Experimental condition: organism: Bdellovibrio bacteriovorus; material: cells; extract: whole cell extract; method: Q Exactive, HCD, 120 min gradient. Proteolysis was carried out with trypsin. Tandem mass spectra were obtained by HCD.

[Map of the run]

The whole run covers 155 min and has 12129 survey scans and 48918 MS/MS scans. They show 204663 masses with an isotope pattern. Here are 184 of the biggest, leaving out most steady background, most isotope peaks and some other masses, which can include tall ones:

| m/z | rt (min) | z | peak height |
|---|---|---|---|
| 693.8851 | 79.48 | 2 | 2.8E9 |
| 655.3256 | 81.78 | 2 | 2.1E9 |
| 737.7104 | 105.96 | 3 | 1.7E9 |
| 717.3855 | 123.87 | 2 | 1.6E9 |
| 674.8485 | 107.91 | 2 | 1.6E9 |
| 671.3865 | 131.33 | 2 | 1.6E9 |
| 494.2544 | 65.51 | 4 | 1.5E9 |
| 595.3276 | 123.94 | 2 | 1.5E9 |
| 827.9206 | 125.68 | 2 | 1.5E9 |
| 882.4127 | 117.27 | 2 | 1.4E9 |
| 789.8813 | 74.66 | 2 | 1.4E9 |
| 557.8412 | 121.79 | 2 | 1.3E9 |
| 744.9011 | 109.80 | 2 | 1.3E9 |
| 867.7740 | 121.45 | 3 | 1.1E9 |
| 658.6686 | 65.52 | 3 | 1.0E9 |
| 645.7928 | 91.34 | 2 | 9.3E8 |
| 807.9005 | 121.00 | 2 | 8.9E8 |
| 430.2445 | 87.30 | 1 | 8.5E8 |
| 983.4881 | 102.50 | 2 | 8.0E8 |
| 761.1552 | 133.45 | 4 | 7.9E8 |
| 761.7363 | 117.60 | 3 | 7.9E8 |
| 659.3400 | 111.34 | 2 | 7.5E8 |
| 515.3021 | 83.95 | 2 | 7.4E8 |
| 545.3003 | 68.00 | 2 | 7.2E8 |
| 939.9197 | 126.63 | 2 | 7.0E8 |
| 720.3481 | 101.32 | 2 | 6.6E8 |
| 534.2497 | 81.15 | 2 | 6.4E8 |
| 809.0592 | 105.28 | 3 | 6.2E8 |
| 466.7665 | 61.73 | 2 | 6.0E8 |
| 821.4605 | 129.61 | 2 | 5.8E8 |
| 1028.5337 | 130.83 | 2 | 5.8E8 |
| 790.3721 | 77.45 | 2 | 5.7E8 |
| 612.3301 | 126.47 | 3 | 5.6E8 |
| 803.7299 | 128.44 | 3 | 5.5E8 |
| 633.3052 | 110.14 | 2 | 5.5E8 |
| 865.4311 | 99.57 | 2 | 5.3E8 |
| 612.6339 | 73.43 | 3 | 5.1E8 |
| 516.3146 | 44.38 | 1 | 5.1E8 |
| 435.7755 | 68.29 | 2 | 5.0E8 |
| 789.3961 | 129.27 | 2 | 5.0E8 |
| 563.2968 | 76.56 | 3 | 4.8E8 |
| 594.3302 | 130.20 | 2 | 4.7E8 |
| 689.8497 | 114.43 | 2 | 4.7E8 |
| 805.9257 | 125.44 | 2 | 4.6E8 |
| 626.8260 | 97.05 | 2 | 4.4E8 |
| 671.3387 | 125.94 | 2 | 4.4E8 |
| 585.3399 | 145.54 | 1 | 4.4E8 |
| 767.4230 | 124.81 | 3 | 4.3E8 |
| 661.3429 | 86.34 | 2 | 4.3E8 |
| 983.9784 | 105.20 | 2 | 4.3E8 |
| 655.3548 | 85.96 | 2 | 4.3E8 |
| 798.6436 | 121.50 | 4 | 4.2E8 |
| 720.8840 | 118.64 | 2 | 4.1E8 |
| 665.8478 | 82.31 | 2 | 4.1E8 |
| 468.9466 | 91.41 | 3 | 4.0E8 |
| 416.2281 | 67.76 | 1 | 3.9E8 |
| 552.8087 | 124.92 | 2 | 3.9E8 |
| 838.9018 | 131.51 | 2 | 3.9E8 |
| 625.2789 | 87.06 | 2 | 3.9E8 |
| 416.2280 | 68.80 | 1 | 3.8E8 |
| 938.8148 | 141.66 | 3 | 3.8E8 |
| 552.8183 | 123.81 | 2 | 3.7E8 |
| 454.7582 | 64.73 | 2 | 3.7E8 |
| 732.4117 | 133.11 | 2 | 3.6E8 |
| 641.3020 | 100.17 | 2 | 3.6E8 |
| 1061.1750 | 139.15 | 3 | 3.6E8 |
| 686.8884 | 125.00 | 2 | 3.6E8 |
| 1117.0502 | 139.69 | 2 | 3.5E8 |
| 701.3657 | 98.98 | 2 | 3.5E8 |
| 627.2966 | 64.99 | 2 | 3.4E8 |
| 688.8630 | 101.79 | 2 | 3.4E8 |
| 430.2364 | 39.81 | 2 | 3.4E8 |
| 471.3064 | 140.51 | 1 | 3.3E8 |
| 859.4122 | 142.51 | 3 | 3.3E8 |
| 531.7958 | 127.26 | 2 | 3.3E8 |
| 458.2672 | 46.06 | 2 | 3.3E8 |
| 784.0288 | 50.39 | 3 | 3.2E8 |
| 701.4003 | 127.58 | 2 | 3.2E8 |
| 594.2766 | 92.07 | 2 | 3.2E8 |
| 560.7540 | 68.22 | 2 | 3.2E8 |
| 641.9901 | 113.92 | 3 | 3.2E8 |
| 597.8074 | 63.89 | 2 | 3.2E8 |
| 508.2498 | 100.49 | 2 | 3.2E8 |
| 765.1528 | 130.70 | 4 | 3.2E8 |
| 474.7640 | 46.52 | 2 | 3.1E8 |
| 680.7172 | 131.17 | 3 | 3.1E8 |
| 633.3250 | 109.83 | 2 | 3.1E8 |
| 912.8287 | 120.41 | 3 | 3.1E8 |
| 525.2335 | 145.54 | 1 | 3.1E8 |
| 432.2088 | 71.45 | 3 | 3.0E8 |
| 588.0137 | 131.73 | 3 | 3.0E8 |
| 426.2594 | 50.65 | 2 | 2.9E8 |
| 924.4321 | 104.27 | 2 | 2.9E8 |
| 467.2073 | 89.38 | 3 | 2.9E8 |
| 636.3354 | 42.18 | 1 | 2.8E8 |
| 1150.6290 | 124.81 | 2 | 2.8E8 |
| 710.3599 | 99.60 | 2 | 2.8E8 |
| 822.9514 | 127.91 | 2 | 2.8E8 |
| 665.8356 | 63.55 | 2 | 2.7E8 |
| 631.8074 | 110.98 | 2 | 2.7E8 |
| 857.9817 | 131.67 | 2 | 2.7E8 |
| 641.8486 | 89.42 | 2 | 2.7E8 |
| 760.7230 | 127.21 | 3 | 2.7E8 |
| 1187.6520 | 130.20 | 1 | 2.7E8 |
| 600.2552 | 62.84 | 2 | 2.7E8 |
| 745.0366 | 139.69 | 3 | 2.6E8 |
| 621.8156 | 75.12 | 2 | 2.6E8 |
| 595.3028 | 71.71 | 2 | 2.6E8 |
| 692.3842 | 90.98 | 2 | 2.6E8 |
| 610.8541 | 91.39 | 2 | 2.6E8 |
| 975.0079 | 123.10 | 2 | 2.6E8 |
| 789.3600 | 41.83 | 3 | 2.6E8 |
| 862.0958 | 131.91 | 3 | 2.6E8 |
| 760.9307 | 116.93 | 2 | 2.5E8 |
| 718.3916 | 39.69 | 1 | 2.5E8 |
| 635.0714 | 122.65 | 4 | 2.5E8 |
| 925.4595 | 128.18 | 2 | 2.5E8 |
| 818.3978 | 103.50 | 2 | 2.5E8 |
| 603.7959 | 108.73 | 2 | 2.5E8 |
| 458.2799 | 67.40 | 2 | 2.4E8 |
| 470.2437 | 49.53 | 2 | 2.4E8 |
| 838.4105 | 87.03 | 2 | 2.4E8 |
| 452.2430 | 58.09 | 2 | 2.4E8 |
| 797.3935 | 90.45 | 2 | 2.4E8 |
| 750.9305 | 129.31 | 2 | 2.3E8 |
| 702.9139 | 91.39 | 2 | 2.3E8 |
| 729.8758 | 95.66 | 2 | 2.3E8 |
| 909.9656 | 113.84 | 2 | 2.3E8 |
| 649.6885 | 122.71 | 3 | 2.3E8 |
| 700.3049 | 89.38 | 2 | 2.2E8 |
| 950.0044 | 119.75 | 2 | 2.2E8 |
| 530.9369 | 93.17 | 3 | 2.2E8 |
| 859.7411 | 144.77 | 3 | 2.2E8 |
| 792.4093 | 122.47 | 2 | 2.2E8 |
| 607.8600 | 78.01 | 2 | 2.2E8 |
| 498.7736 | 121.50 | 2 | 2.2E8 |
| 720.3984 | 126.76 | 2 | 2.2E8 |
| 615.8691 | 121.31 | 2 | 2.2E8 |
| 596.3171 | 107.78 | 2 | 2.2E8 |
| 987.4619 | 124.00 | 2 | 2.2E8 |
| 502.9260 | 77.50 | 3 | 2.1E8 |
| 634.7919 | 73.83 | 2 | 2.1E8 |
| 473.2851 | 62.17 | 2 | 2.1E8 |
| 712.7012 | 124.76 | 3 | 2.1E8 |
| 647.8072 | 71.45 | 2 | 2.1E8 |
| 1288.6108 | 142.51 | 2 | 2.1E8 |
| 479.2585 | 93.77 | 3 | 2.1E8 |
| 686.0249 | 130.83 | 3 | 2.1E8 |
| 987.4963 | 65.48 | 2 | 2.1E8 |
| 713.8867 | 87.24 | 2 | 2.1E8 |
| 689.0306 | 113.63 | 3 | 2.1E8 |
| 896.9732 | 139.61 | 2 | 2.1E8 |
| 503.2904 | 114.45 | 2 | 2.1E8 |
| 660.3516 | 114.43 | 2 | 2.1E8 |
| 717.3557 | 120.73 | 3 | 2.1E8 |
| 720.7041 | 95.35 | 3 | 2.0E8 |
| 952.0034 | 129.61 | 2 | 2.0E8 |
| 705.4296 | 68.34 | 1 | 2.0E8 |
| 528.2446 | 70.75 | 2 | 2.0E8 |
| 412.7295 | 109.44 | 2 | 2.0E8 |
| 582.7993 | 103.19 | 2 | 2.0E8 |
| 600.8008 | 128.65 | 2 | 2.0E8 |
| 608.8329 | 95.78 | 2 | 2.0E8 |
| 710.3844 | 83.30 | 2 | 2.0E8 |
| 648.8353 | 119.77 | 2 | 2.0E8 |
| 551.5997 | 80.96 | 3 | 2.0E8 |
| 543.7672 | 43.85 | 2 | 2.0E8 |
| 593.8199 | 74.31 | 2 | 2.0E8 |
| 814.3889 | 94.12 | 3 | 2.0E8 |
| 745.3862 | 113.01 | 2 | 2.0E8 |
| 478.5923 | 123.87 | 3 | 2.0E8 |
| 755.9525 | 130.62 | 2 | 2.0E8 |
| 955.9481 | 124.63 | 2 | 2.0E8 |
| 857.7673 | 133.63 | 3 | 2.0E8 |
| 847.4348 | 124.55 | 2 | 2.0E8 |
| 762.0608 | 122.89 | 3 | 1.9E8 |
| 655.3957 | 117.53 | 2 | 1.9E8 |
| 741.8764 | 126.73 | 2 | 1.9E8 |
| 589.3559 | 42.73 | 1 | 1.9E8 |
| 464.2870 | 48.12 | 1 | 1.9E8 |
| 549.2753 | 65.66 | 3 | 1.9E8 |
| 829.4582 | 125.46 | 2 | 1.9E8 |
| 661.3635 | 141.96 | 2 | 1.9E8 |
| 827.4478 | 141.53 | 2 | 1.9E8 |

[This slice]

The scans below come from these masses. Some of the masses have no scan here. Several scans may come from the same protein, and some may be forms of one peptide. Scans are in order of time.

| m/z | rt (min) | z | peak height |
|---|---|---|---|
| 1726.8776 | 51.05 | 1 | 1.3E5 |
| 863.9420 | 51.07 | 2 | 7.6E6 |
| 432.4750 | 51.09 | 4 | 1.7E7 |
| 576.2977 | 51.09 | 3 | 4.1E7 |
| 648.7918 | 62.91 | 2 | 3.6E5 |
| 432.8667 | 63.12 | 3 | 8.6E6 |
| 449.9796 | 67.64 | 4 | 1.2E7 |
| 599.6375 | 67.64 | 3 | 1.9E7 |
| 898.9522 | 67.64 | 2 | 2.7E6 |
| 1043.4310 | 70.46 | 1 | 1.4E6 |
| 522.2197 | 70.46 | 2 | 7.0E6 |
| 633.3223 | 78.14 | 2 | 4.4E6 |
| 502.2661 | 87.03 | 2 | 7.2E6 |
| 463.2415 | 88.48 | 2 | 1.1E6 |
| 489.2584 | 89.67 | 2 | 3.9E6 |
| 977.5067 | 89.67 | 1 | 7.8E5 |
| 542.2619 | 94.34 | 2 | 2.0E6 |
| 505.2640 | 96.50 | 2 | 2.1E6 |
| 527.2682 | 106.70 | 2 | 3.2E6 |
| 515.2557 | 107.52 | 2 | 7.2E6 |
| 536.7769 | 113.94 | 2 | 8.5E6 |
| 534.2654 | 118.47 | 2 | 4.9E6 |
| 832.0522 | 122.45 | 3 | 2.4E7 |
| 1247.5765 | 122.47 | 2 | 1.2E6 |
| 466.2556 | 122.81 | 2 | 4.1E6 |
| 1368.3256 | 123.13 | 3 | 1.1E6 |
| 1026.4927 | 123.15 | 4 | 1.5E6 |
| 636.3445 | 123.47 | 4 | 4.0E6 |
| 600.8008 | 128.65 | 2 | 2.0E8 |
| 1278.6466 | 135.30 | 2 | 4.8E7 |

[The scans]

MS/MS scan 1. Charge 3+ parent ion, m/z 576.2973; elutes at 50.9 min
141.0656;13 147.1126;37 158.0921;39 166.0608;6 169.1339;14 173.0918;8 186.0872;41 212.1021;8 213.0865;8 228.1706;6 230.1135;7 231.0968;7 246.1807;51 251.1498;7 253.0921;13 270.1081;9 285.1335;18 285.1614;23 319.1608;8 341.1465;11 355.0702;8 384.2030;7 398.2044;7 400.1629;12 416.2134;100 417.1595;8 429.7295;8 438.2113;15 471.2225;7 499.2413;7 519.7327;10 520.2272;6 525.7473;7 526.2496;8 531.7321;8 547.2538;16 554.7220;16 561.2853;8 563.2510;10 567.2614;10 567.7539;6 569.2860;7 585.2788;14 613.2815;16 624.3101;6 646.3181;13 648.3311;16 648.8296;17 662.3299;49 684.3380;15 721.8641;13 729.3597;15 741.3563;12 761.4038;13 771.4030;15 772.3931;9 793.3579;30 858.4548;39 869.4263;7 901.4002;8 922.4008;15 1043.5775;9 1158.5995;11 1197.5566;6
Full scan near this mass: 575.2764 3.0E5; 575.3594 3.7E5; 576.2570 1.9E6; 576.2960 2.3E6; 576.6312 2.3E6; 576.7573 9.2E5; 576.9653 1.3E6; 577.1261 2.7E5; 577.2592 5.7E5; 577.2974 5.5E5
Leading candidate: NAVFHDGKPVTAEDVK, almost certain, 99%
Assignments: 147.1126 is y(1) | 158.0921 is a(2) | 173.0918 is int(TA) | 186.0872 is b(2) | 228.1706 is y(2)-H2O | 246.1807 is y(2) | 253.0921 is int(HD) | 285.1335 is int(FH) | 285.1614 is b(3) | 384.2030 is int(VFH) | 398.2044 is int(DGKP) | 400.1629 is int(FHD) | 417.1595 is int(TAED) | 429.7295 is y(8)^2 | 438.2113 is int(HDGK) | 561.2853 is y(5) | 569.2860 is b(5) | 613.2815 is int(PVTAED) | 648.3311 is y(12)^2 | 648.8296 is y(12)^2 iso1 | 662.3299 is y(6) | 721.8641 is y(13)^2 | 741.3563 is b(14)^2 | 761.4038 is y(7) | 771.4030 is y(14)^2 | 858.4548 is y(8) | 869.4263 is b(8) | 1043.5775 is y(10) | 1158.5995 is y(11)
Probably co-isolated: AGTEMVM[Oxidation]PGDK/2 at m/z 576.26, with 230.1135 is b(3) | 319.1608 is y(3) | 416.2134 is y(4) | 563.2510 is y(5) | 793.3579 is y(7) | 922.4008 is y(8)

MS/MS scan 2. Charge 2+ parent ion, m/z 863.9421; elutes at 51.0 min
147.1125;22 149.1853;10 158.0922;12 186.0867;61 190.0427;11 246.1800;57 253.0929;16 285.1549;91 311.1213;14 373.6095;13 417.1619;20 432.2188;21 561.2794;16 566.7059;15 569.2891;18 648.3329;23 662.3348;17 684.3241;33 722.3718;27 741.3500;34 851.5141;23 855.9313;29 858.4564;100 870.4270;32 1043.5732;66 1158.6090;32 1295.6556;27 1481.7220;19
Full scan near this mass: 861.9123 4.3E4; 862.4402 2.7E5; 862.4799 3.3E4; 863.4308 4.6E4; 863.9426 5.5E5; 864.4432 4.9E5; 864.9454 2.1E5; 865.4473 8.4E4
Same neutral mass as scan 1, in a different charge state and at about the same time. The peaks in common include that scan's y(1), y(2), y(5), y(6), y(8), y(10), y(11) and y(12)^2.
Leading candidate: NAVFHDGKPVTAEDVK, almost certain, 99%
Assignments: 147.1125 is y(1) | 158.0922 is a(2) | 186.0867 is b(2) | 246.1800 is y(2) | 253.0929 is int(HD) | 285.1549 is b(3) | 417.1619 is int(TAED) | 432.2188 is b(4) | 561.2794 is y(5) | 569.2891 is b(5) | 648.3329 is y(12)^2 | 662.3348 is y(6) | 741.3500 is b(14)^2 | 858.4564 is y(8) | 1043.5732 is y(10) | 1158.6090 is y(11) | 1295.6556 is y(12)

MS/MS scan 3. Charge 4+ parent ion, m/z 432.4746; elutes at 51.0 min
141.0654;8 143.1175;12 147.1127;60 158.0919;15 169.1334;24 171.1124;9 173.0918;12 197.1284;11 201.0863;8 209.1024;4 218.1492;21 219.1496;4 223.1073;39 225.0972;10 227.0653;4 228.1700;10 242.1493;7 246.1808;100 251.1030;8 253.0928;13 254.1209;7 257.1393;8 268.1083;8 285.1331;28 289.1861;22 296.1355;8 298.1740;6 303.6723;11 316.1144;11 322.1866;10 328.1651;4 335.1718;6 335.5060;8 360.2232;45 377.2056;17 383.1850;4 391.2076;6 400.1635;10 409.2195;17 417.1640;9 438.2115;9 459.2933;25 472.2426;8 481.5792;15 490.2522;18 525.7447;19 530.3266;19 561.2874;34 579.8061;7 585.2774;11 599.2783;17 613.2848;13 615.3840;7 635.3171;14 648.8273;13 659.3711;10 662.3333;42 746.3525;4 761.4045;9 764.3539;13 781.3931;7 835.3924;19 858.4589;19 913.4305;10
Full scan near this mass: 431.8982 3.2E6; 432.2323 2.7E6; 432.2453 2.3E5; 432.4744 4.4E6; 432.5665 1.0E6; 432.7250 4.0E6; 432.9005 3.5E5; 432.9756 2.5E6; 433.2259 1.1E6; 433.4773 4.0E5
The same neutral mass as scan 2, in a different charge state and at about the same time. Recurring here: scan 2's y(1), y(2), y(5), y(6) and y(8).
Leading candidate: NAVFHDGKPVTAEDVK, almost certain, 99%
Assignments: 147.1127 is y(1) | 158.0919 is a(2) | 228.1700 is y(2)-H2O | 246.1808 is y(2) | 298.1740 is int(PVT) | 316.1144 is int(AED) | 400.1635 is int(FHD) | 417.1640 is int(TAED) | 438.2115 is int(HDGK) | 472.2426 is y(4)-H2O | 481.5792 is y(13)^3 | 490.2522 is y(4) | 561.2874 is y(5) | 579.8061 is y(11)^2 | 613.2848 is int(PVTAED) | 662.3333 is y(6) | 761.4045 is y(7) | 858.4589 is y(8)
Probably co-isolated: LAHSPEEAVAAAK/3 at m/z 431.90, with 218.1492 is y(2) | 289.1861 is y(3) | 322.1866 is b(3) | 360.2232 is y(4) | 409.2195 is b(4) | 459.2933 is y(5) | 530.3266 is y(6) | 635.3171 is b(6) | 659.3711 is y(7) | 764.3539 is b(7) | 835.3924 is b(8)

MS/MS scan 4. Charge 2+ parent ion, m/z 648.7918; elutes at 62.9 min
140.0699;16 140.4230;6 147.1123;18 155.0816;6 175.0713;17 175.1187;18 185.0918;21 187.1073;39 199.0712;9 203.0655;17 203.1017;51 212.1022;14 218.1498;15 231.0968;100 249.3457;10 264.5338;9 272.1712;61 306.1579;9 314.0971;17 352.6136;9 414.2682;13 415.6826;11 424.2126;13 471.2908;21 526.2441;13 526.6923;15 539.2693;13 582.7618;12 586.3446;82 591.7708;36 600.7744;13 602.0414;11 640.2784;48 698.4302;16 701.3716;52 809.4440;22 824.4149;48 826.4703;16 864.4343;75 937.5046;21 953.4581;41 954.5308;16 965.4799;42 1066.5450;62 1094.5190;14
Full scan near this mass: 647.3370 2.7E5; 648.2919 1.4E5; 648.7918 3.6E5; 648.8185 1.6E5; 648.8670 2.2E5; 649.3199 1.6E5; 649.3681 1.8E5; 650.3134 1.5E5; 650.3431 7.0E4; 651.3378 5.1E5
Leading candidate: DSETYDWKPR, highly likely, 90%
Assignments: 175.0713 is a(2) | 175.1187 is y(1) | 203.0655 is b(2) | 272.1712 is y(2) | 314.0971 is b(3)-H2O | 586.3446 is y(4) | 640.2784 is parent-NH3^2 | 701.3716 is y(5) | 864.4343 is y(6) | 965.4799 is y(7) | 1094.5190 is y(8)

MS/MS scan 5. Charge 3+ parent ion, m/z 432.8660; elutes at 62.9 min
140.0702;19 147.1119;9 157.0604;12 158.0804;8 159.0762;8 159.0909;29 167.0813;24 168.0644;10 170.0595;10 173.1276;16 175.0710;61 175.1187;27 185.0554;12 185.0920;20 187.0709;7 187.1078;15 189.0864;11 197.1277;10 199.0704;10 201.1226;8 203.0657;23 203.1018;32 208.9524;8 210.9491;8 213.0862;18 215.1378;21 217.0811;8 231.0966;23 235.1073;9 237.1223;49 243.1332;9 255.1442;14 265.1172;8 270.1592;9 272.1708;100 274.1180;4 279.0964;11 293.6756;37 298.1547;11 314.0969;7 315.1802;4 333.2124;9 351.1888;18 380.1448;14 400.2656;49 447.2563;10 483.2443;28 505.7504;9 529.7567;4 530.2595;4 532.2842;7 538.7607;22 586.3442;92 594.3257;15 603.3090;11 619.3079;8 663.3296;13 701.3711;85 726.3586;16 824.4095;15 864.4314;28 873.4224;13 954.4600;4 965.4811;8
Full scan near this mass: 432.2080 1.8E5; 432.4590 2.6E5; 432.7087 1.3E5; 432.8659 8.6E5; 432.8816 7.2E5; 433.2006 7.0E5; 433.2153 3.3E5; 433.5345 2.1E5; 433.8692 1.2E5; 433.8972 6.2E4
The same neutral mass as scan 4, at another charge and at about the same time. Shared peaks include that scan's b(2), y(1), y(2), y(4), y(5), y(6) and y(7).
Leading candidate: DSETYDWKPR, almost certain, 99%
Assignments: 159.0909 is W immonium | 175.0710 is a(2) | 175.1187 is y(1) | 185.0554 is b(2)-H2O | 189.0864 is int(SE-CO) | 199.0704 is int(SE-H2O) | 203.0657 is b(2) | 203.1018 is int(ET-CO) | 213.0862 is int(ET-H2O) | 217.0811 is int(SE) | 231.0966 is int(ET) | 237.1223 is int(TY-CO) | 255.1442 is y(2)-NH3 | 265.1172 is int(TY) | 272.1708 is y(2) | 279.0964 is int(YD) | 293.6756 is y(4)^2 | 314.0969 is b(3)-H2O | 315.1802 is int(WK) | 351.1888 is y(5)^2 | 380.1448 is int(TYD) | 400.2656 is y(3) | 483.2443 is y(7)^2 | 538.7607 is y(8)-H2O^2 | 586.3442 is y(4) | 701.3711 is y(5) | 864.4314 is y(6) | 965.4811 is y(7)

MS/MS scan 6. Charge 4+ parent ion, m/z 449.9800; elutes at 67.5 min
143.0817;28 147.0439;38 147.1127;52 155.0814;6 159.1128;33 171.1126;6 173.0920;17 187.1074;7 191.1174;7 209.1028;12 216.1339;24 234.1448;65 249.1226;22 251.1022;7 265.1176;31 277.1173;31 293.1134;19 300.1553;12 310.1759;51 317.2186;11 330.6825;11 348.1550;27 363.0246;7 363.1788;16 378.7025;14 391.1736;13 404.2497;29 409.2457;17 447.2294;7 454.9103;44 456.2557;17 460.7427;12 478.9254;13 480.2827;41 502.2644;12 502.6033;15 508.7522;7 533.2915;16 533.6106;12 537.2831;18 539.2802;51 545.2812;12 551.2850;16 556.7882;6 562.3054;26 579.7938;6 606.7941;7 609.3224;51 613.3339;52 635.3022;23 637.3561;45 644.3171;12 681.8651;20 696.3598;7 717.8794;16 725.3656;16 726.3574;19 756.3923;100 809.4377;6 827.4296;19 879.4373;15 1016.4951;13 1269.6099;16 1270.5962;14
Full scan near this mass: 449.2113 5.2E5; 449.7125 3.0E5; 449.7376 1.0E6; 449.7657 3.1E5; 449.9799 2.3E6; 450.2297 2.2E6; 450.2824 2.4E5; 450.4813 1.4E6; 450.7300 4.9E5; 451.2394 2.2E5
Leading candidate: YEAAHLRPYYEGLSK, almost certain, 99%
Assignments: 147.1127 is y(1) | 216.1339 is y(2)-H2O | 234.1448 is y(2) | 265.1176 is a(2) | 293.1134 is b(2) | 300.1553 is int(EGL) | 404.2497 is y(4) | 454.9103 is y(11)^3 | 460.7427 is b(8)-H2O^2 | 502.2644 is y(13)^3 | 502.6033 is y(13)^3 iso1 | 533.2915 is y(5) | 545.2812 is y(14)^3 | 551.2850 is b(9)^2 | 556.7882 is y(9)^2 | 613.3339 is y(10)^2 | 681.8651 is y(11)^2 | 696.3598 is y(6)

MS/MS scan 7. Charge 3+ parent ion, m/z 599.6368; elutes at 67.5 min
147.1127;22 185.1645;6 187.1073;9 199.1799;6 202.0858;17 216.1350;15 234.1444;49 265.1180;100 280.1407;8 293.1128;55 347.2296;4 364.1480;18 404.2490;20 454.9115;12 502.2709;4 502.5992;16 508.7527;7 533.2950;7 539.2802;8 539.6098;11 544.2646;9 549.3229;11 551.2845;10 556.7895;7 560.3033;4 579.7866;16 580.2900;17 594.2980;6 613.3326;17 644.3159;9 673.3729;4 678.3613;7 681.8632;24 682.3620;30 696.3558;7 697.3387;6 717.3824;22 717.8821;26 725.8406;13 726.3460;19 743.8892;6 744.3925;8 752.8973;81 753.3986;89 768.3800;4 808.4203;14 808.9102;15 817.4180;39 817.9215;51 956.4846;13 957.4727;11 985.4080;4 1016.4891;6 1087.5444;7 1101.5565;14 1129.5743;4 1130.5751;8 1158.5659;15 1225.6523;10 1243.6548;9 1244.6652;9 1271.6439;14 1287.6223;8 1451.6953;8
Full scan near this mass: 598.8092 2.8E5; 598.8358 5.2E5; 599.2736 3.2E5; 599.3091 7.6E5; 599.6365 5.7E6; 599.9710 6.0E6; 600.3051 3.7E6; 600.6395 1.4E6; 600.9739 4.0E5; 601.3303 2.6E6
The same neutral mass as scan 6, at another charge and at about the same time. The peaks in common include scan 6's y(2), y(4), y(5), y(6), y(9)^2, y(10)^2, y(11)^2 and y(13)^3.
Leading candidate: YEAAHLRPYYEGLSK, almost certain, 99%
Assignments: 147.1127 is y(1) | 216.1350 is y(2)-H2O | 234.1444 is y(2) | 265.1180 is a(2) | 280.1407 is int(AAH) | 293.1128 is b(2) | 347.2296 is y(3) | 364.1480 is b(3) | 404.2490 is y(4) | 502.2709 is y(13)^3 | 533.2950 is y(5) | 551.2845 is b(9)^2 | 556.7895 is y(9)^2 | 580.2900 is int(RPYY) | 613.3326 is y(10)^2 | 681.8632 is y(11)^2 | 682.3620 is y(11)^2 iso1 | 696.3558 is y(6) | 697.3387 is b(11)^2 | 717.3824 is y(12)^2 | 717.8821 is y(12)^2 iso1 | 725.8406 is b(12)^2 | 726.3460 is b(12)^2 iso1 | 743.8892 is y(13)-H2O^2 | 744.3925 is y(13)-NH3^2 | 752.8973 is y(13)^2 | 753.3986 is y(13)^2 iso1 | 808.4203 is y(14)-H2O^2 | 808.9102 is y(14)-NH3^2 | 817.4180 is y(14)^2 | 817.9215 is y(14)^2 iso1 | 956.4846 is y(8) | 1101.5565 is b(9) | 1225.6523 is y(10)

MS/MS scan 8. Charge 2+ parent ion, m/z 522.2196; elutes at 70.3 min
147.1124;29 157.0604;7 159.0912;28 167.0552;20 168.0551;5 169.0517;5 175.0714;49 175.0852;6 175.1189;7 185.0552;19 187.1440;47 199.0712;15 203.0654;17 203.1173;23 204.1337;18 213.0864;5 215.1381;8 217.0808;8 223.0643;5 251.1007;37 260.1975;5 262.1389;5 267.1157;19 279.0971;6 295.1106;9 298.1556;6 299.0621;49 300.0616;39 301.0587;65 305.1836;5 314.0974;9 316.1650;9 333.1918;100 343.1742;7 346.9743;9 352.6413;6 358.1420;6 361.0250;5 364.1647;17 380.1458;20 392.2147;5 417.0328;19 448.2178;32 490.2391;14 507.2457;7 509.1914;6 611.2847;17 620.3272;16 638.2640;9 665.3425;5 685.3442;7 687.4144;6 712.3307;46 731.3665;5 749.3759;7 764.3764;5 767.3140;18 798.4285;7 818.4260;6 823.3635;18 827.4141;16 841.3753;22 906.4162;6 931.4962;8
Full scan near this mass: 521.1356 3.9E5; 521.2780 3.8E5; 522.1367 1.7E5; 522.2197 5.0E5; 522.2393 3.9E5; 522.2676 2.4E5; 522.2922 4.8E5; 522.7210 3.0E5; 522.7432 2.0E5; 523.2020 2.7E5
Compared with scan 4, the neutral mass is about 253.14 Da lighter. The peaks in common include that scan's b(2). Shifted by that mass: scan 4's y(4) to 333.1918 (y(2) here), y(5) to 448.2178 (y(3) here), y(6) to 611.2847 (y(4) here), y(7) to 712.3307 (y(5) here), y(8) to 841.3753 (y(6) here).
Leading candidate: DSETYDWK, almost certain, 99%
Assignments: 147.1124 is y(1) | 159.0912 is W immonium | 175.0714 is a(2) | 185.0552 is b(2)-H2O | 203.0654 is b(2) | 314.0974 is b(3)-H2O | 316.1650 is y(2)-NH3 | 333.1918 is y(2) | 380.1458 is int(TYD) | 448.2178 is y(3) | 611.2847 is y(4) | 712.3307 is y(5) | 823.3635 is y(6)-H2O | 841.3753 is y(6)

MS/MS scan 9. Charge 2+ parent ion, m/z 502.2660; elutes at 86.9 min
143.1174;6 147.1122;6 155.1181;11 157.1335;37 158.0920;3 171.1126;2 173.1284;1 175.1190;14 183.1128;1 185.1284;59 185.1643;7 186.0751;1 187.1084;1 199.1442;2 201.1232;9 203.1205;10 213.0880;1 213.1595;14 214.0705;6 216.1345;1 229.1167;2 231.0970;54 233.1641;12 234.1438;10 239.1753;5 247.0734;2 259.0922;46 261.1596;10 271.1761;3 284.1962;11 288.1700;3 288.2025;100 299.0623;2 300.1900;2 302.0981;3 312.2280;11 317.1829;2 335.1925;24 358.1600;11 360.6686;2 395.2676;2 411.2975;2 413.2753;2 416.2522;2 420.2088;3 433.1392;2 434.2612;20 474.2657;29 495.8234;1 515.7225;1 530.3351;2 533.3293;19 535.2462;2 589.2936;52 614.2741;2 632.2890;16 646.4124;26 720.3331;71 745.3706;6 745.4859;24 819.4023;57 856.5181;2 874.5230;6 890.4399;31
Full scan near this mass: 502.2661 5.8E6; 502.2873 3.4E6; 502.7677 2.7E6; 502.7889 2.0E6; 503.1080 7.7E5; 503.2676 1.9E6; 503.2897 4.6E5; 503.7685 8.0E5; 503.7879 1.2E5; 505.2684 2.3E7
Leading candidate: LAVMDADLR, almost certain, 99%
Assignments: 143.1174 is int(AV-CO) | 157.1335 is a(2) | 158.0920 is y(1)-NH3 | 171.1126 is int(AV) | 175.1190 is y(1) | 185.1284 is b(2) | 201.1232 is int(DL-CO) | 229.1167 is int(DL) | 247.0734 is int(MD) | 271.1761 is y(2)-NH3 | 284.1962 is b(3) | 288.2025 is y(2) | 302.0981 is int(DAD) | 360.6686 is y(6)^2 | 433.1392 is int(MDAD) | 474.2657 is y(4) | 589.2936 is y(5) | 720.3331 is y(6) | 819.4023 is y(7) | 890.4399 is y(8)

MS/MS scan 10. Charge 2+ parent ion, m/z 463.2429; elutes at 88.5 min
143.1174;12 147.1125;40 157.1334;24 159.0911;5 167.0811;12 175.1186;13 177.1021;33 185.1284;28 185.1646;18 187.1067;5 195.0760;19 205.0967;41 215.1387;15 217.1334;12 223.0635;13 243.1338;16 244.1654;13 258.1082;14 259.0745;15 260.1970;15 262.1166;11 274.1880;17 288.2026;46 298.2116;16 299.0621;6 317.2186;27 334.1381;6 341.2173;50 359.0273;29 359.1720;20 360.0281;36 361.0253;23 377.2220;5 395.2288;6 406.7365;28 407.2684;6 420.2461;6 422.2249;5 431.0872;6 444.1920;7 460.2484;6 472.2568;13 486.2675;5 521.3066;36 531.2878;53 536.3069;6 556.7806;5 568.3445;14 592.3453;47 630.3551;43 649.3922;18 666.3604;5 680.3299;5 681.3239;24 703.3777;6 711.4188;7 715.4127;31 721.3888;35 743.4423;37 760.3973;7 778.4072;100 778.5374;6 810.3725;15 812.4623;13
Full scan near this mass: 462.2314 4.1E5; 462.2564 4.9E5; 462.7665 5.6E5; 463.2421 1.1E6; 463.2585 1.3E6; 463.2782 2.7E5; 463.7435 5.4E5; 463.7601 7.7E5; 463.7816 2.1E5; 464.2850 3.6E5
Leading candidate: FGEAGFGLK, almost certain, 99%
Assignments: 147.1125 is y(1) | 177.1021 is a(2) | 205.0967 is b(2) | 258.1082 is int(GEA) | 260.1970 is y(2) | 262.1166 is int(GFG) | 317.2186 is y(3) | 334.1381 is b(3) | 444.1920 is b(5)-H2O | 521.3066 is y(5) | 592.3453 is y(6) | 703.3777 is y(7)-H2O | 721.3888 is y(7) | 760.3973 is y(8)-H2O | 778.4072 is y(8)

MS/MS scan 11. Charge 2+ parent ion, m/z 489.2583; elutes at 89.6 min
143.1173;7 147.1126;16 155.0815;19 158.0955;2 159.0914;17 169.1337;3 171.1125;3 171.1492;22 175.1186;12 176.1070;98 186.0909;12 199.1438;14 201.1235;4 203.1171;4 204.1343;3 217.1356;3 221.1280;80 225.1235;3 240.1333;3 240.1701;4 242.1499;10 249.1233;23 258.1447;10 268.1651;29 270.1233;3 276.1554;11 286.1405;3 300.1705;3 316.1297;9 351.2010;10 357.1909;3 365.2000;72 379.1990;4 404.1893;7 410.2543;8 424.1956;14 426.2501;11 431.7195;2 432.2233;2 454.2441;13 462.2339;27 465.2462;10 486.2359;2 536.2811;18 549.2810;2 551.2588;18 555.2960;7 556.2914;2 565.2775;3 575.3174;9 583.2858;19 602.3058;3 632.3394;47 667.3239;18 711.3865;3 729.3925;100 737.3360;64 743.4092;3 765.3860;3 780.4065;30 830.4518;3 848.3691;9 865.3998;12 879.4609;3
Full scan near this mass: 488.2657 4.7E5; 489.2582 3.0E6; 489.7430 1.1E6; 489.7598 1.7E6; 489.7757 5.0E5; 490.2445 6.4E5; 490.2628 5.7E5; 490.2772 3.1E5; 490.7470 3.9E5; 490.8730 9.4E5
Leading candidate: FTPGLWEK, almost certain, 99%
Assignments: 143.1173 is int(GL-CO) | 147.1126 is y(1) | 155.0815 is int(PG) | 159.0914 is W immonium | 171.1125 is int(GL) | 221.1280 is a(2) | 249.1233 is b(2) | 258.1447 is y(2)-H2O | 268.1651 is int(PGL) | 276.1554 is y(2) | 300.1705 is int(LW) | 316.1297 is int(WE) | 357.1909 is int(GLW) | 365.2000 is y(6)^2 | 454.2441 is int(PGLW) | 462.2339 is y(3) | 486.2359 is int(GLWE) | 575.3174 is y(4) | 583.2858 is int(PGLWE) | 632.3394 is y(5) | 711.3865 is y(6)-H2O | 729.3925 is y(6)

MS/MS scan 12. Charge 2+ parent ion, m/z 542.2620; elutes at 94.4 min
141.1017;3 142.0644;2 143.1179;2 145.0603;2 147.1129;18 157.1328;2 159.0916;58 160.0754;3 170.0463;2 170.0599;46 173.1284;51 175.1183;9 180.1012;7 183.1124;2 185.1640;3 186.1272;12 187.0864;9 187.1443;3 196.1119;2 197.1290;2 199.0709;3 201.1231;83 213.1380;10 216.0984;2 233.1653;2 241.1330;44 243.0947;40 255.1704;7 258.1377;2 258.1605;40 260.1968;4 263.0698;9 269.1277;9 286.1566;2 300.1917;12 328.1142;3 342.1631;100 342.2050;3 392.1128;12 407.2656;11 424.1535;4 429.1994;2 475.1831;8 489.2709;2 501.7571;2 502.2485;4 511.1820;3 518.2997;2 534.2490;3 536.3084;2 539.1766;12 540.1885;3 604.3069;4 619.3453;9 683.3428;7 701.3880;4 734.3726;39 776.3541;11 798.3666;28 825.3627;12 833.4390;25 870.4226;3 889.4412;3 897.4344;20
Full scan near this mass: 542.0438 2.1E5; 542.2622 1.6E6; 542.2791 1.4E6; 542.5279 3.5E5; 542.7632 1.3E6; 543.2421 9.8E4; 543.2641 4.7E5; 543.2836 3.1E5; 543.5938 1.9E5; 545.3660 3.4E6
Leading candidate: WVDM[Oxidation]EFIK, almost certain, 99%
Assignments: 147.1129 is y(1) | 159.0916 is W immonium | 258.1605 is a(2) | 260.1968 is y(2) | 286.1566 is b(2) | 392.1128 is int(DM[Oxidation]E) | 407.2656 is y(3) | 424.1535 is int(M[Oxidation]EF) | 518.2997 is y(4)-H2O | 536.3084 is y(4) | 539.1766 is int(DM[Oxidation]EF) | 619.3453 is y(5)-CH4SO | 683.3428 is y(5) | 734.3726 is y(6)-CH4SO | 798.3666 is y(6) | 833.4390 is y(7)-CH4SO | 897.4344 is y(7)

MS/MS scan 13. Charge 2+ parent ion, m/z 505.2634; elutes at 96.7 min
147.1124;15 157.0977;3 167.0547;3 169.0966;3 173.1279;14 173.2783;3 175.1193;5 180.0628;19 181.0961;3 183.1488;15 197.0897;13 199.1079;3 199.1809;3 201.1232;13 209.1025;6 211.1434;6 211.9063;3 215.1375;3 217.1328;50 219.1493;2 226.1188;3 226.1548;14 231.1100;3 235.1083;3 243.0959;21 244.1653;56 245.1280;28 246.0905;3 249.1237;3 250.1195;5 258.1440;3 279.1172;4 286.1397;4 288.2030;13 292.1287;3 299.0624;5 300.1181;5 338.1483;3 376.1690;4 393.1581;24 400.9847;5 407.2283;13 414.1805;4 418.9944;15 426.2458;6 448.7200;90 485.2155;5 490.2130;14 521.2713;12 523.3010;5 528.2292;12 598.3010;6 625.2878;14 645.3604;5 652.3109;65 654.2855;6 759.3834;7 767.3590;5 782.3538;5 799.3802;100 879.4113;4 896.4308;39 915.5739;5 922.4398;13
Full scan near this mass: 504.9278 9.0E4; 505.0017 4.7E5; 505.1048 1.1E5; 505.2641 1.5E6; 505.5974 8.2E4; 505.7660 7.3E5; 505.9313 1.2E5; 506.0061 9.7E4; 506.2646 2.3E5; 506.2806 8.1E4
Leading candidate: IPFMNYPK, more likely than not, 70%; LPFMNYPK, less likely, 25%
The sequence fits with Ile and with Leu.
Assignments for the leading candidate: 147.1124 is y(1) | 183.1488 is a(2) | 211.1434 is b(2) | 217.1328 is int(PF-CO) | 226.1548 is y(2)-H2O | 244.1653 is y(2) | 245.1280 is int(PF) | 246.0905 is int(MN) | 279.1172 is int(FM) | 376.1690 is int(PFM) | 393.1581 is int(FMN) | 407.2283 is y(3) | 448.7200 is y(7)^2 | 490.2130 is int(PFMN) | 521.2713 is y(4) | 652.3109 is y(5) | 782.3538 is y(6)-NH3 | 799.3802 is y(6) | 879.4113 is y(7)-NH3 | 896.4308 is y(7)

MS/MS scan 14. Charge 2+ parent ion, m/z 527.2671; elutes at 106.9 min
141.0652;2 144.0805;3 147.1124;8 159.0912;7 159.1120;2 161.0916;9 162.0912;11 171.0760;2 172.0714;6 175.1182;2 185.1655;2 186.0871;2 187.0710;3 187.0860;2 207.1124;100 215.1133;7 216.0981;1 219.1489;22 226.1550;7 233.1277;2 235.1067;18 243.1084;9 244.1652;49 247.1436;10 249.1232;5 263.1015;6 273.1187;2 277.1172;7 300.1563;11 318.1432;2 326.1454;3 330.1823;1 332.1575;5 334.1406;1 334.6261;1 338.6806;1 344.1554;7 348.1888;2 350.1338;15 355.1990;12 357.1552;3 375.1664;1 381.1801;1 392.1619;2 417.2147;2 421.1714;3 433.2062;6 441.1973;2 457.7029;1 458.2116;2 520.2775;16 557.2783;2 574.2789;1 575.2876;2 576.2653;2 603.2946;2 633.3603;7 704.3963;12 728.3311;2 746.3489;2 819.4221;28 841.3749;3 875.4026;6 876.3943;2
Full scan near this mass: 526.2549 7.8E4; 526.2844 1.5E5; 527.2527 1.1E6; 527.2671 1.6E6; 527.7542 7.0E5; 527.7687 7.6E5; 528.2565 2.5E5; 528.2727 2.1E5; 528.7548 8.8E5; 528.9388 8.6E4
Leading candidate: SFDAIFEPK, almost certain, 99%
Assignments: 147.1124 is y(1) | 187.0710 is int(DA) | 207.1124 is a(2) | 226.1550 is y(2)-H2O | 235.1067 is b(2) | 244.1652 is y(2) | 249.1232 is int(FE-CO) | 263.1015 is int(FD) | 277.1172 is int(FE) | 300.1563 is int(DAI) | 334.1406 is int(FDA) | 350.1338 is b(3) | 355.1990 is y(3)-H2O | 421.1714 is b(4) | 520.2775 is y(4) | 633.3603 is y(5) | 704.3963 is y(6) | 819.4221 is y(7)

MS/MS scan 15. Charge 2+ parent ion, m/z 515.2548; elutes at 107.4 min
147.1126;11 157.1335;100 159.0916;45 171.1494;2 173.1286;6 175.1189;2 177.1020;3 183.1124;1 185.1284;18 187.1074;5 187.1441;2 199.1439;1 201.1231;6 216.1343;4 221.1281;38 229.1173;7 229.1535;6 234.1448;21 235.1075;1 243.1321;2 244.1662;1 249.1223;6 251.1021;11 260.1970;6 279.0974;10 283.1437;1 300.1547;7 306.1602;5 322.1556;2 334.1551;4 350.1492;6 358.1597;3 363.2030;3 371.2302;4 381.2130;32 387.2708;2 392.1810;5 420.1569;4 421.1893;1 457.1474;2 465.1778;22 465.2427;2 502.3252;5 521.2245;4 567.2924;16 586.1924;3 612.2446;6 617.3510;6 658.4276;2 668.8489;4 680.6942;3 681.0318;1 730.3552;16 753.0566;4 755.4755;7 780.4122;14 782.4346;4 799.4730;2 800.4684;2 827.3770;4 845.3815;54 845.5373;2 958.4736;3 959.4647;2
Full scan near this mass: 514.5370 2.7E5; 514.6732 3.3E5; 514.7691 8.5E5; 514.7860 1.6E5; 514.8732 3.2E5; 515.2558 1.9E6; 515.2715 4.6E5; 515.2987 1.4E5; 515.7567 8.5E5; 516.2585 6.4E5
Leading candidate: AIDYWFSK, almost certain, 99%
Assignments: 147.1126 is y(1) | 157.1335 is a(2) | 159.0916 is W immonium | 185.1284 is b(2) | 201.1231 is int(ID-CO) | 216.1343 is y(2)-H2O | 229.1173 is int(ID) | 234.1448 is y(2) | 235.1075 is int(FS) | 251.1021 is int(DY-CO) | 279.0974 is int(DY) | 300.1547 is b(3) | 306.1602 is int(WF-CO) | 322.1556 is int(YW-CO) | 334.1551 is int(WF) | 350.1492 is int(YW) | 363.2030 is y(3)-H2O | 381.2130 is y(3) | 392.1810 is int(IDY) | 421.1893 is int(WFS) | 465.1778 is int(DYW) | 567.2924 is y(4) | 612.2446 is int(DYWF) | 730.3552 is y(5) | 827.3770 is y(6)-H2O | 845.3815 is y(6) | 958.4736 is y(7)

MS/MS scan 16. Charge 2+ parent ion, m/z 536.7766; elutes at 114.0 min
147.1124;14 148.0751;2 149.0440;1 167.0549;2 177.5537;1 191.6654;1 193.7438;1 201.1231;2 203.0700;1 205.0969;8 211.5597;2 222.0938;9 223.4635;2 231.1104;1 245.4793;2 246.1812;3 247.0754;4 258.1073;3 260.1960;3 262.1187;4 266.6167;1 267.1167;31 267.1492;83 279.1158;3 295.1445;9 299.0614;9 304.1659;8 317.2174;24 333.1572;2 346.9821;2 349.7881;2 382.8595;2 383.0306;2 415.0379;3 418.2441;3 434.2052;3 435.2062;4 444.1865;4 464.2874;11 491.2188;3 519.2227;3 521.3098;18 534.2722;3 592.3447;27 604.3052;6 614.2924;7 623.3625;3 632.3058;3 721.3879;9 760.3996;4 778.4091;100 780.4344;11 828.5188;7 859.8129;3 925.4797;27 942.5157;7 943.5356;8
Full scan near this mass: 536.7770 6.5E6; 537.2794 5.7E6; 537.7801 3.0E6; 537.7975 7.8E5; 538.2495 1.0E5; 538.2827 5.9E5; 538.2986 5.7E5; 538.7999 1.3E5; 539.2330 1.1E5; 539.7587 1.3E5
Against scan 10, this peptide measures about 147.07 Da heavier. Shared peaks include scan 10's y(1), y(2), y(3), y(5), y(6), y(7) and y(8).
Leading candidate: FFGEAGFGLK, almost certain, 99%
Assignments: 147.1124 is y(1) | 205.0969 is int(FG) | 258.1073 is int(GEA) | 260.1960 is y(2) | 262.1187 is int(GFG) | 267.1492 is a(2) | 295.1445 is b(2) | 317.2174 is y(3) | 333.1572 is int(AGFG) | 464.2874 is y(4) | 521.3098 is y(5) | 592.3447 is y(6) | 721.3879 is y(7) | 760.3996 is y(8)-H2O | 778.4091 is y(8) | 925.4797 is y(9)

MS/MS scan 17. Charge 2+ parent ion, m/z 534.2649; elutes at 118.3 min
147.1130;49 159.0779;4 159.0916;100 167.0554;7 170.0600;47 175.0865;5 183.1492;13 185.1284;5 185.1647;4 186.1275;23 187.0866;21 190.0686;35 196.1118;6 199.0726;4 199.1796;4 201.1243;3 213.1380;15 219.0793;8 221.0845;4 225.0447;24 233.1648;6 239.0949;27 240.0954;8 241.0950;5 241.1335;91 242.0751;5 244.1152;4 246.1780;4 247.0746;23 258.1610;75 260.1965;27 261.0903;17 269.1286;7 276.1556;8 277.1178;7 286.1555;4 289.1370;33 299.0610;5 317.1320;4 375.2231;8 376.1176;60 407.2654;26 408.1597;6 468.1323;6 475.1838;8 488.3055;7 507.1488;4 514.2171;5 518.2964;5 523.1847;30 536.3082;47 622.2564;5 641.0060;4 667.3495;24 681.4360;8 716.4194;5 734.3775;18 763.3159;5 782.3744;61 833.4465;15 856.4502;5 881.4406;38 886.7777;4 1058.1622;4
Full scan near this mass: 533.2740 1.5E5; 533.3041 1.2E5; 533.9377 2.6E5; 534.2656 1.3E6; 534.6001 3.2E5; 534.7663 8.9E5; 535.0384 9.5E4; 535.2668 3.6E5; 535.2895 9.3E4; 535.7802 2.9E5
Relative to scan 12, the neutral mass is about 15.99 Da lighter. The peaks in common include scan 12's b(2), y(1), y(2), y(3) and y(4). Moved by the same mass: scan 12's y(5) to 667.3495, y(6) to 782.3744, y(7) to 881.4406.
Leading candidate: WVDMEFIK, almost certain, 99%
Assignments: 147.1130 is y(1) | 159.0916 is W immonium | 219.0793 is int(DM-CO) | 247.0746 is int(DM) | 258.1610 is a(2) | 260.1965 is y(2) | 261.0903 is int(ME) | 277.1178 is int(EF) | 286.1555 is b(2) | 376.1176 is int(DME) | 407.2654 is y(3) | 408.1597 is int(MEF) | 475.1838 is int(VDME) | 514.2171 is b(4)-H2O | 518.2964 is y(4)-H2O | 523.1847 is int(DMEF) | 536.3082 is y(4) | 667.3495 is y(5) | 782.3744 is y(6) | 881.4406 is y(7)

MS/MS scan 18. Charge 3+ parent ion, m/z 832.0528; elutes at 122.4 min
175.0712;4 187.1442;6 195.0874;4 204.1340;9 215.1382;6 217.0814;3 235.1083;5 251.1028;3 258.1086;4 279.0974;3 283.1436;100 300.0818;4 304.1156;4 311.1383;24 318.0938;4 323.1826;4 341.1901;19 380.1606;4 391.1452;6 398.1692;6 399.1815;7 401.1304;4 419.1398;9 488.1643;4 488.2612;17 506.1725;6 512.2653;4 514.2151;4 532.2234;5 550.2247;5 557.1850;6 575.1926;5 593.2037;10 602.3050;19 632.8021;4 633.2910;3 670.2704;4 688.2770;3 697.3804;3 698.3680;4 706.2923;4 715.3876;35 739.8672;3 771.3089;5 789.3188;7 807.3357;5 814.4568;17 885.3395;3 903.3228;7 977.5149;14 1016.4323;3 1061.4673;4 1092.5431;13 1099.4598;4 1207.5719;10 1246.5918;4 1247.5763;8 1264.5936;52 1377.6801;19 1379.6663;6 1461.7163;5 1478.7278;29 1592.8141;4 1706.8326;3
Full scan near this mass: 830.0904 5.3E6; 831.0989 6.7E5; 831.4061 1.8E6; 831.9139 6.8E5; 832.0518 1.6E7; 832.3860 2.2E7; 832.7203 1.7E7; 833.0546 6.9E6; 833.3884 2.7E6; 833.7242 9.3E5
Leading candidate: YFSSTDSDITLGDDYVLNFHGK, almost certain, 99%
Assignments: 175.0712 is int(SS) | 187.1442 is int(IT-CO) | 195.0874 is int(HG) | 204.1340 is y(2) | 215.1382 is int(IT) | 217.0814 is int(TD) | 235.1083 is int(FS) | 251.1028 is int(DY-CO) | 279.0974 is int(DY) | 283.1436 is a(2) | 300.0818 is int(DSD-H2O) | 304.1156 is int(STD) | 311.1383 is b(2) | 318.0938 is int(DSD) | 323.1826 is y(3)-H2O | 341.1901 is y(3) | 380.1606 is b(3)-H2O | 391.1452 is int(SSTD) | 398.1692 is b(3) | 419.1398 is int(TDSD) | 488.2612 is y(4) | 602.3050 is y(5) | 632.8021 is y(11)^2 | 698.3680 is y(6)-NH3 | 715.3876 is y(6) | 739.8672 is y(13)^2 | 814.4568 is y(7) | 977.5149 is y(8) | 1092.5431 is y(9) | 1099.4598 is b(10)-H2O | 1207.5719 is y(10) | 1246.5918 is y(11)-H2O | 1247.5763 is y(11)-NH3 | 1264.5936 is y(11) | 1377.6801 is y(12) | 1478.7278 is y(13) | 1706.8326 is y(15)

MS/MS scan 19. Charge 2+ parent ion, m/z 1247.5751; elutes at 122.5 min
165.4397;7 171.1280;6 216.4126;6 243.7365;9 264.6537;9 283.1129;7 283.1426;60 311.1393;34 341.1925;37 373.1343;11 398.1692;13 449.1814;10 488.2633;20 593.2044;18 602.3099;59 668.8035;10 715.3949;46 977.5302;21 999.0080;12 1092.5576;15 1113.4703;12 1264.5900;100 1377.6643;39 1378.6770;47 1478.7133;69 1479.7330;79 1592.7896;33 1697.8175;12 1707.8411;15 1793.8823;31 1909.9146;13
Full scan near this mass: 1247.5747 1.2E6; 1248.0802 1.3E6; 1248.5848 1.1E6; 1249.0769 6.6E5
The same neutral mass as scan 18, at another charge and at about the same time. Shared peaks include scan 18's y(4), y(5), y(6), y(8), y(9), y(11), y(12) and y(13).
Leading candidate: YFSSTDSDITLGDDYVLNFHGK, almost certain, 99%
Assignments: 283.1426 is a(2) | 311.1393 is b(2) | 341.1925 is y(3) | 398.1692 is b(3) | 488.2633 is y(4) | 602.3099 is y(5) | 715.3949 is y(6) | 977.5302 is y(8) | 1092.5576 is y(9) | 1264.5900 is y(11) | 1377.6643 is y(12) | 1378.6770 is y(12) iso1 | 1478.7133 is y(13) | 1793.8823 is y(16)

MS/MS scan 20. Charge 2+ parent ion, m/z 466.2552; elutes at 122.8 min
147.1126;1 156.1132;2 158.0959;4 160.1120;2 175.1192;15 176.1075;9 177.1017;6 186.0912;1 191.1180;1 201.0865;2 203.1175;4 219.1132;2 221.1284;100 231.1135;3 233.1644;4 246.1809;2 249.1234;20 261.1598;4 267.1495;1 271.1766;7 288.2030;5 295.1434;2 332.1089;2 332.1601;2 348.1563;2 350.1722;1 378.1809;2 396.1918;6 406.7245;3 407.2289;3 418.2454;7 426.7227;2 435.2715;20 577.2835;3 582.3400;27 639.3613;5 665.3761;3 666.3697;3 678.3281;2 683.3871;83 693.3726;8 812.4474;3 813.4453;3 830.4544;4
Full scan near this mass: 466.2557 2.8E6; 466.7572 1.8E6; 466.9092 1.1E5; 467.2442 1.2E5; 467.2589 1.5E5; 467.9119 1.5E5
Leading candidate: TFTFFLR, almost certain, 99%
Assignments: 175.1192 is y(1) | 221.1284 is a(2) | 231.1135 is b(2)-H2O | 233.1644 is int(FL-CO) | 249.1234 is b(2) | 261.1598 is int(FL) | 267.1495 is int(FF-CO) | 271.1766 is y(2)-NH3 | 288.2030 is y(2) | 295.1434 is int(FF) | 332.1601 is b(3)-H2O | 350.1722 is b(3) | 378.1809 is int(FTF-H2O) | 396.1918 is int(FTF) | 406.7245 is y(6)-H2O^2 | 418.2454 is y(3)-NH3 | 435.2715 is y(3) | 582.3400 is y(4) | 665.3761 is y(5)-H2O | 683.3871 is y(5) | 812.4474 is y(6)-H2O | 830.4544 is y(6)

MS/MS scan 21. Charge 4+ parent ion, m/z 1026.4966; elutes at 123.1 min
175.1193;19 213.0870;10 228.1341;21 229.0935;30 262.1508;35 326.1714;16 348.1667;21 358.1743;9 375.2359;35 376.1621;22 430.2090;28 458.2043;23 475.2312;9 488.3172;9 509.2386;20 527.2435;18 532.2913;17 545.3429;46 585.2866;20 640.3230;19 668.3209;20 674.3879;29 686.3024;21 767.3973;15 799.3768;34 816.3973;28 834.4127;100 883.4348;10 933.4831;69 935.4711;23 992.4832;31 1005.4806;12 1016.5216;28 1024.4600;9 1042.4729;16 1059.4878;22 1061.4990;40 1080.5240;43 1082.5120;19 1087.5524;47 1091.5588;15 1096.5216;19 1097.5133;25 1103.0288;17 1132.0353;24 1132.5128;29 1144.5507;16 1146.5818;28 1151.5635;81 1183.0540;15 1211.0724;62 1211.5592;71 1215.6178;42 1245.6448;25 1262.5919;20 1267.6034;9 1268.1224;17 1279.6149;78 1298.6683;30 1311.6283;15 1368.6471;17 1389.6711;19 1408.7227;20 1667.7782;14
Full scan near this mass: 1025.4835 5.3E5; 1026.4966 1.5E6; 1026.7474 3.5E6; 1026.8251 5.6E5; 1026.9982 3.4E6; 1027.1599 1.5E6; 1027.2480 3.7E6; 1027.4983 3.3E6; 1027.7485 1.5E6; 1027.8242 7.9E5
Leading candidate: GGNFVNNLGGEPPTVHPITSTDVYGSNVQAM[Oxidation]VC[Carbamidomethyl]EGLLSR, highly likely, 90%
Assignments: 175.1193 is y(1) | 228.1341 is int(NL) | 229.0935 is b(3) | 262.1508 is y(2) | 348.1667 is a(4) | 358.1743 is int(GSNV) | 375.2359 is y(3) | 376.1621 is b(4) | 458.2043 is b(5)-NH3 | 475.2312 is b(5) | 488.3172 is y(4) | 532.2913 is int(PPTVH) | 545.3429 is y(5) | 640.3230 is y(11)^2 | 674.3879 is y(6) | 686.3024 is b(7)-NH3 | 799.3768 is b(8)-NH3 | 816.3973 is b(8) | 834.4127 is y(7) | 933.4831 is y(8) | 1016.5216 is y(9)-CH4SO | 1042.4729 is b(11)-NH3 | 1059.4878 is b(11) | 1080.5240 is y(9) | 1087.5524 is y(10)-CH4SO | 1096.5216 is y(31)^3 | 1103.0288 is b(22)^2 | 1151.5635 is y(10) | 1215.6178 is y(11)-CH4SO | 1262.5919 is b(25)^2 | 1279.6149 is y(11)

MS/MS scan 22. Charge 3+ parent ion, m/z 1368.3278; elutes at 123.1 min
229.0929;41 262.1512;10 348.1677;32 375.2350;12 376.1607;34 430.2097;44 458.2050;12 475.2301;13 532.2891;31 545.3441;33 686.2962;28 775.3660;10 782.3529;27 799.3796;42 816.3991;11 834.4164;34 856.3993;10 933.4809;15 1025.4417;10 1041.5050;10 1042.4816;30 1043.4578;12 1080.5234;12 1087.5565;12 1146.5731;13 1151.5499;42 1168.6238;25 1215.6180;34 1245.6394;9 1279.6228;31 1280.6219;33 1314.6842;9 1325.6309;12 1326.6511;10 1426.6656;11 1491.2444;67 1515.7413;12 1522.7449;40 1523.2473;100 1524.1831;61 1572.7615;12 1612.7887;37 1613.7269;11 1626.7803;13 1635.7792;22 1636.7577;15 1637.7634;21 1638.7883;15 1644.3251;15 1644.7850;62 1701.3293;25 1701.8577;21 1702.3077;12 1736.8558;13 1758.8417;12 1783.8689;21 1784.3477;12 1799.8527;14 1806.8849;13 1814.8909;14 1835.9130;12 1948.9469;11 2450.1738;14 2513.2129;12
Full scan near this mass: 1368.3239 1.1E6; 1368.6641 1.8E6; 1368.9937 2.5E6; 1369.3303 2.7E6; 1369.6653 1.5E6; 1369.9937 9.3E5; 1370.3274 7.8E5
The same neutral mass as scan 21, in a different charge state and at about the same time. The peaks in common include that scan's y(2), y(3), y(5), y(7), y(8), y(9), y(10) and y(11).
Leading candidate: GGNFVNNLGGEPPTVHPITSTDVYGSNVQAM[Oxidation]VC[Carbamidomethyl]EGLLSR, highly likely, 90%
Assignments: 229.0929 is b(3) | 262.1512 is y(2) | 348.1677 is a(4) | 375.2350 is y(3) | 376.1607 is b(4) | 458.2050 is b(5)-NH3 | 475.2301 is b(5) | 532.2891 is int(PPTVH) | 545.3441 is y(5) | 686.2962 is b(7)-NH3 | 799.3796 is b(8)-NH3 | 816.3991 is b(8) | 834.4164 is y(7) | 856.3993 is b(9)-NH3 | 933.4809 is y(8) | 1080.5234 is y(9) | 1087.5565 is y(10)-CH4SO | 1151.5499 is y(10) | 1215.6180 is y(11)-CH4SO | 1279.6228 is y(11) | 1280.6219 is y(11) iso1 | 1314.6842 is y(12)-CH4SO | 1325.6309 is y(24)^2 | 1522.7449 is y(28)^2 | 1523.2473 is y(28)^2 iso1 | 1572.7615 is b(16)-H2O | 1626.7803 is b(32)-NH3^2 | 1635.7792 is y(31)-NH3^2 | 1636.7577 is y(15) | 1637.7634 is y(15) iso1 | 1783.8689 is b(18)-NH3 | 1799.8527 is y(16) | 1814.8909 is y(34)^2 | 2450.1738 is b(24)-NH3 | 2513.2129 is y(23)

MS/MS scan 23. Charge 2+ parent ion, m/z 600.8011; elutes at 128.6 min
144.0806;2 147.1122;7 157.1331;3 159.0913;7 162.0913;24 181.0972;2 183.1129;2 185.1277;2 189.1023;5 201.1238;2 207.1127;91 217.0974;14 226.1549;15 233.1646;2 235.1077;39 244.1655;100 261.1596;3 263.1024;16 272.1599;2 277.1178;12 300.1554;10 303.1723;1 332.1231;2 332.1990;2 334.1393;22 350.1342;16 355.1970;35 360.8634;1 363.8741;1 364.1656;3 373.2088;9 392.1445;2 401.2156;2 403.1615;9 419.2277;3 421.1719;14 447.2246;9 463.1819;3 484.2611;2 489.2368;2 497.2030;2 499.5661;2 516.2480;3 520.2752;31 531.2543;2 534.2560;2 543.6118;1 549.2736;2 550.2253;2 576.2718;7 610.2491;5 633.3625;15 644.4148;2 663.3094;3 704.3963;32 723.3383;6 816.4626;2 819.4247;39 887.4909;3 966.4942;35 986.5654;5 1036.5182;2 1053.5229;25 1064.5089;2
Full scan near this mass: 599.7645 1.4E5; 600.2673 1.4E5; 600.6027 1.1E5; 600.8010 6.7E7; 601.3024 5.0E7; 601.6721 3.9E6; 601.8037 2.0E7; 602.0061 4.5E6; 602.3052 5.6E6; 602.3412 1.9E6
Compared with scan 14, this peptide measures about 147.07 Da heavier. Shared peaks include that scan's y(1), y(2), y(4), y(5), y(6) and y(7). Moved by the same mass: that scan's b(3) to 497.2030 (b(4) here).
Leading candidate: FSFDAIFEPK, almost certain, 99%
Assignments: 147.1122 is y(1) | 157.1331 is int(AI-CO) | 185.1277 is int(AI) | 207.1127 is a(2) | 217.0974 is b(2)-H2O | 226.1549 is y(2)-H2O | 233.1646 is int(IF-CO) | 235.1077 is b(2) | 244.1655 is y(2) | 261.1596 is int(IF) | 263.1024 is int(FD) | 277.1178 is int(FE) | 300.1554 is int(DAI) | 332.1231 is int(SFD-H2O) | 332.1990 is int(AIF) | 334.1393 is int(FDA) | 350.1342 is int(SFD) | 355.1970 is y(3)-H2O | 364.1656 is b(3)-H2O | 373.2088 is y(3) | 401.2156 is y(7)-H2O^2 | 421.1719 is int(SFDA) | 447.2246 is int(FDAI) | 497.2030 is b(4) | 520.2752 is y(4) | 550.2253 is b(5)-H2O | 633.3625 is y(5) | 663.3094 is b(6)-H2O | 704.3963 is y(6) | 819.4247 is y(7) | 966.4942 is y(8) | 1053.5229 is y(9)

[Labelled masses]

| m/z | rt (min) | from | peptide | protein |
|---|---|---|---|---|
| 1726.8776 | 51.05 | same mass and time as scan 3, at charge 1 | NAVFHDGKPVTAEDVK | dppA |
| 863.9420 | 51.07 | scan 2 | NAVFHDGKPVTAEDVK | dppA |
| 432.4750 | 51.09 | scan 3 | NAVFHDGKPVTAEDVK | dppA |
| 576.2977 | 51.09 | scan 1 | NAVFHDGKPVTAEDVK | dppA |
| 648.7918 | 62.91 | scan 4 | DSETYDWKPR | dppA |
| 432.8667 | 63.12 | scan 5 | DSETYDWKPR | dppA |
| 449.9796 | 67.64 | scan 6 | YEAAHLRPYYEGLSK | dppA |
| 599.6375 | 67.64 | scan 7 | YEAAHLRPYYEGLSK | dppA |
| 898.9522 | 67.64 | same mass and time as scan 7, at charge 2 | YEAAHLRPYYEGLSK | dppA |
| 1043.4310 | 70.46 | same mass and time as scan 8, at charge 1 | DSETYDWK | dppA |
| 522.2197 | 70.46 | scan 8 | DSETYDWK | dppA |
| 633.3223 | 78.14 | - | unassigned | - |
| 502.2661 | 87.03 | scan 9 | LAVMDADLR | Uncharacterized protein (Q6MQH0) |
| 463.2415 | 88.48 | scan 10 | FGEAGFGLK | Uncharacterized protein (Q6MQH0) |
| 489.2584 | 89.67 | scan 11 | FTPGLWEK | Uncharacterized protein (Q6MQH0) |
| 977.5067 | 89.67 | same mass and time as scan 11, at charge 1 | FTPGLWEK | Uncharacterized protein (Q6MQH0) |
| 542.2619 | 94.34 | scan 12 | WVDM[Oxidation]EFIK | Uncharacterized protein (Q6MQH0) |
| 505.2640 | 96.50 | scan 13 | IPFMNYPK (I or L uncertain) | Uncharacterized protein (Q6MQH0) |
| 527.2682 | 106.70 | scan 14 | SFDAIFEPK | dppA |
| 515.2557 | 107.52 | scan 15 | AIDYWFSK | Uncharacterized protein (Q6MQH0) |
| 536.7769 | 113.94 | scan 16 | FFGEAGFGLK | Uncharacterized protein (Q6MQH0) |
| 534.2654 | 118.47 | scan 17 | WVDMEFIK | Uncharacterized protein (Q6MQH0) |
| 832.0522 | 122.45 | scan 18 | YFSSTDSDITLGDDYVLNFHGK | Uncharacterized protein (Q6MQH0) |
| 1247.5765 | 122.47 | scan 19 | YFSSTDSDITLGDDYVLNFHGK | Uncharacterized protein (Q6MQH0) |
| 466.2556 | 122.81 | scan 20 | TFTFFLR | dppA |
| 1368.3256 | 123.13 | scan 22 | GGNFVNNLGGEPPTVHPITSTDVYGSNVQAM[Oxidation]VC[Carbamidomethyl]EGLLSR | dppA |
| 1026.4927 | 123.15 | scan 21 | GGNFVNNLGGEPPTVHPITSTDVYGSNVQAM[Oxidation]VC[Carbamidomethyl]EGLLSR | dppA |
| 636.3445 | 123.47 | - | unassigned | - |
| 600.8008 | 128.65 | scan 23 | FSFDAIFEPK | dppA |
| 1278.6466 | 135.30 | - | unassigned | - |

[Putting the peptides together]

- Scans 1, 2, 3, 4, 5, 6, 7, 8, 14, 20, 21, 22 and 23: 8 peptides of ABC-type Dipeptide transport protein, periplasmic (dppA, Q6MQU9). These scans cover residues 31-79, 92-98 and 100-140 of its 540 residues.
- Scans 9, 10, 11, 12, 13, 15, 16, 17, 18 and 19: 8 peptides of Uncharacterized protein (Bd0498, Q6MQH0). These scans cover residues 471-479, 482-489, 525-570 and 577-586 of its 614 residues.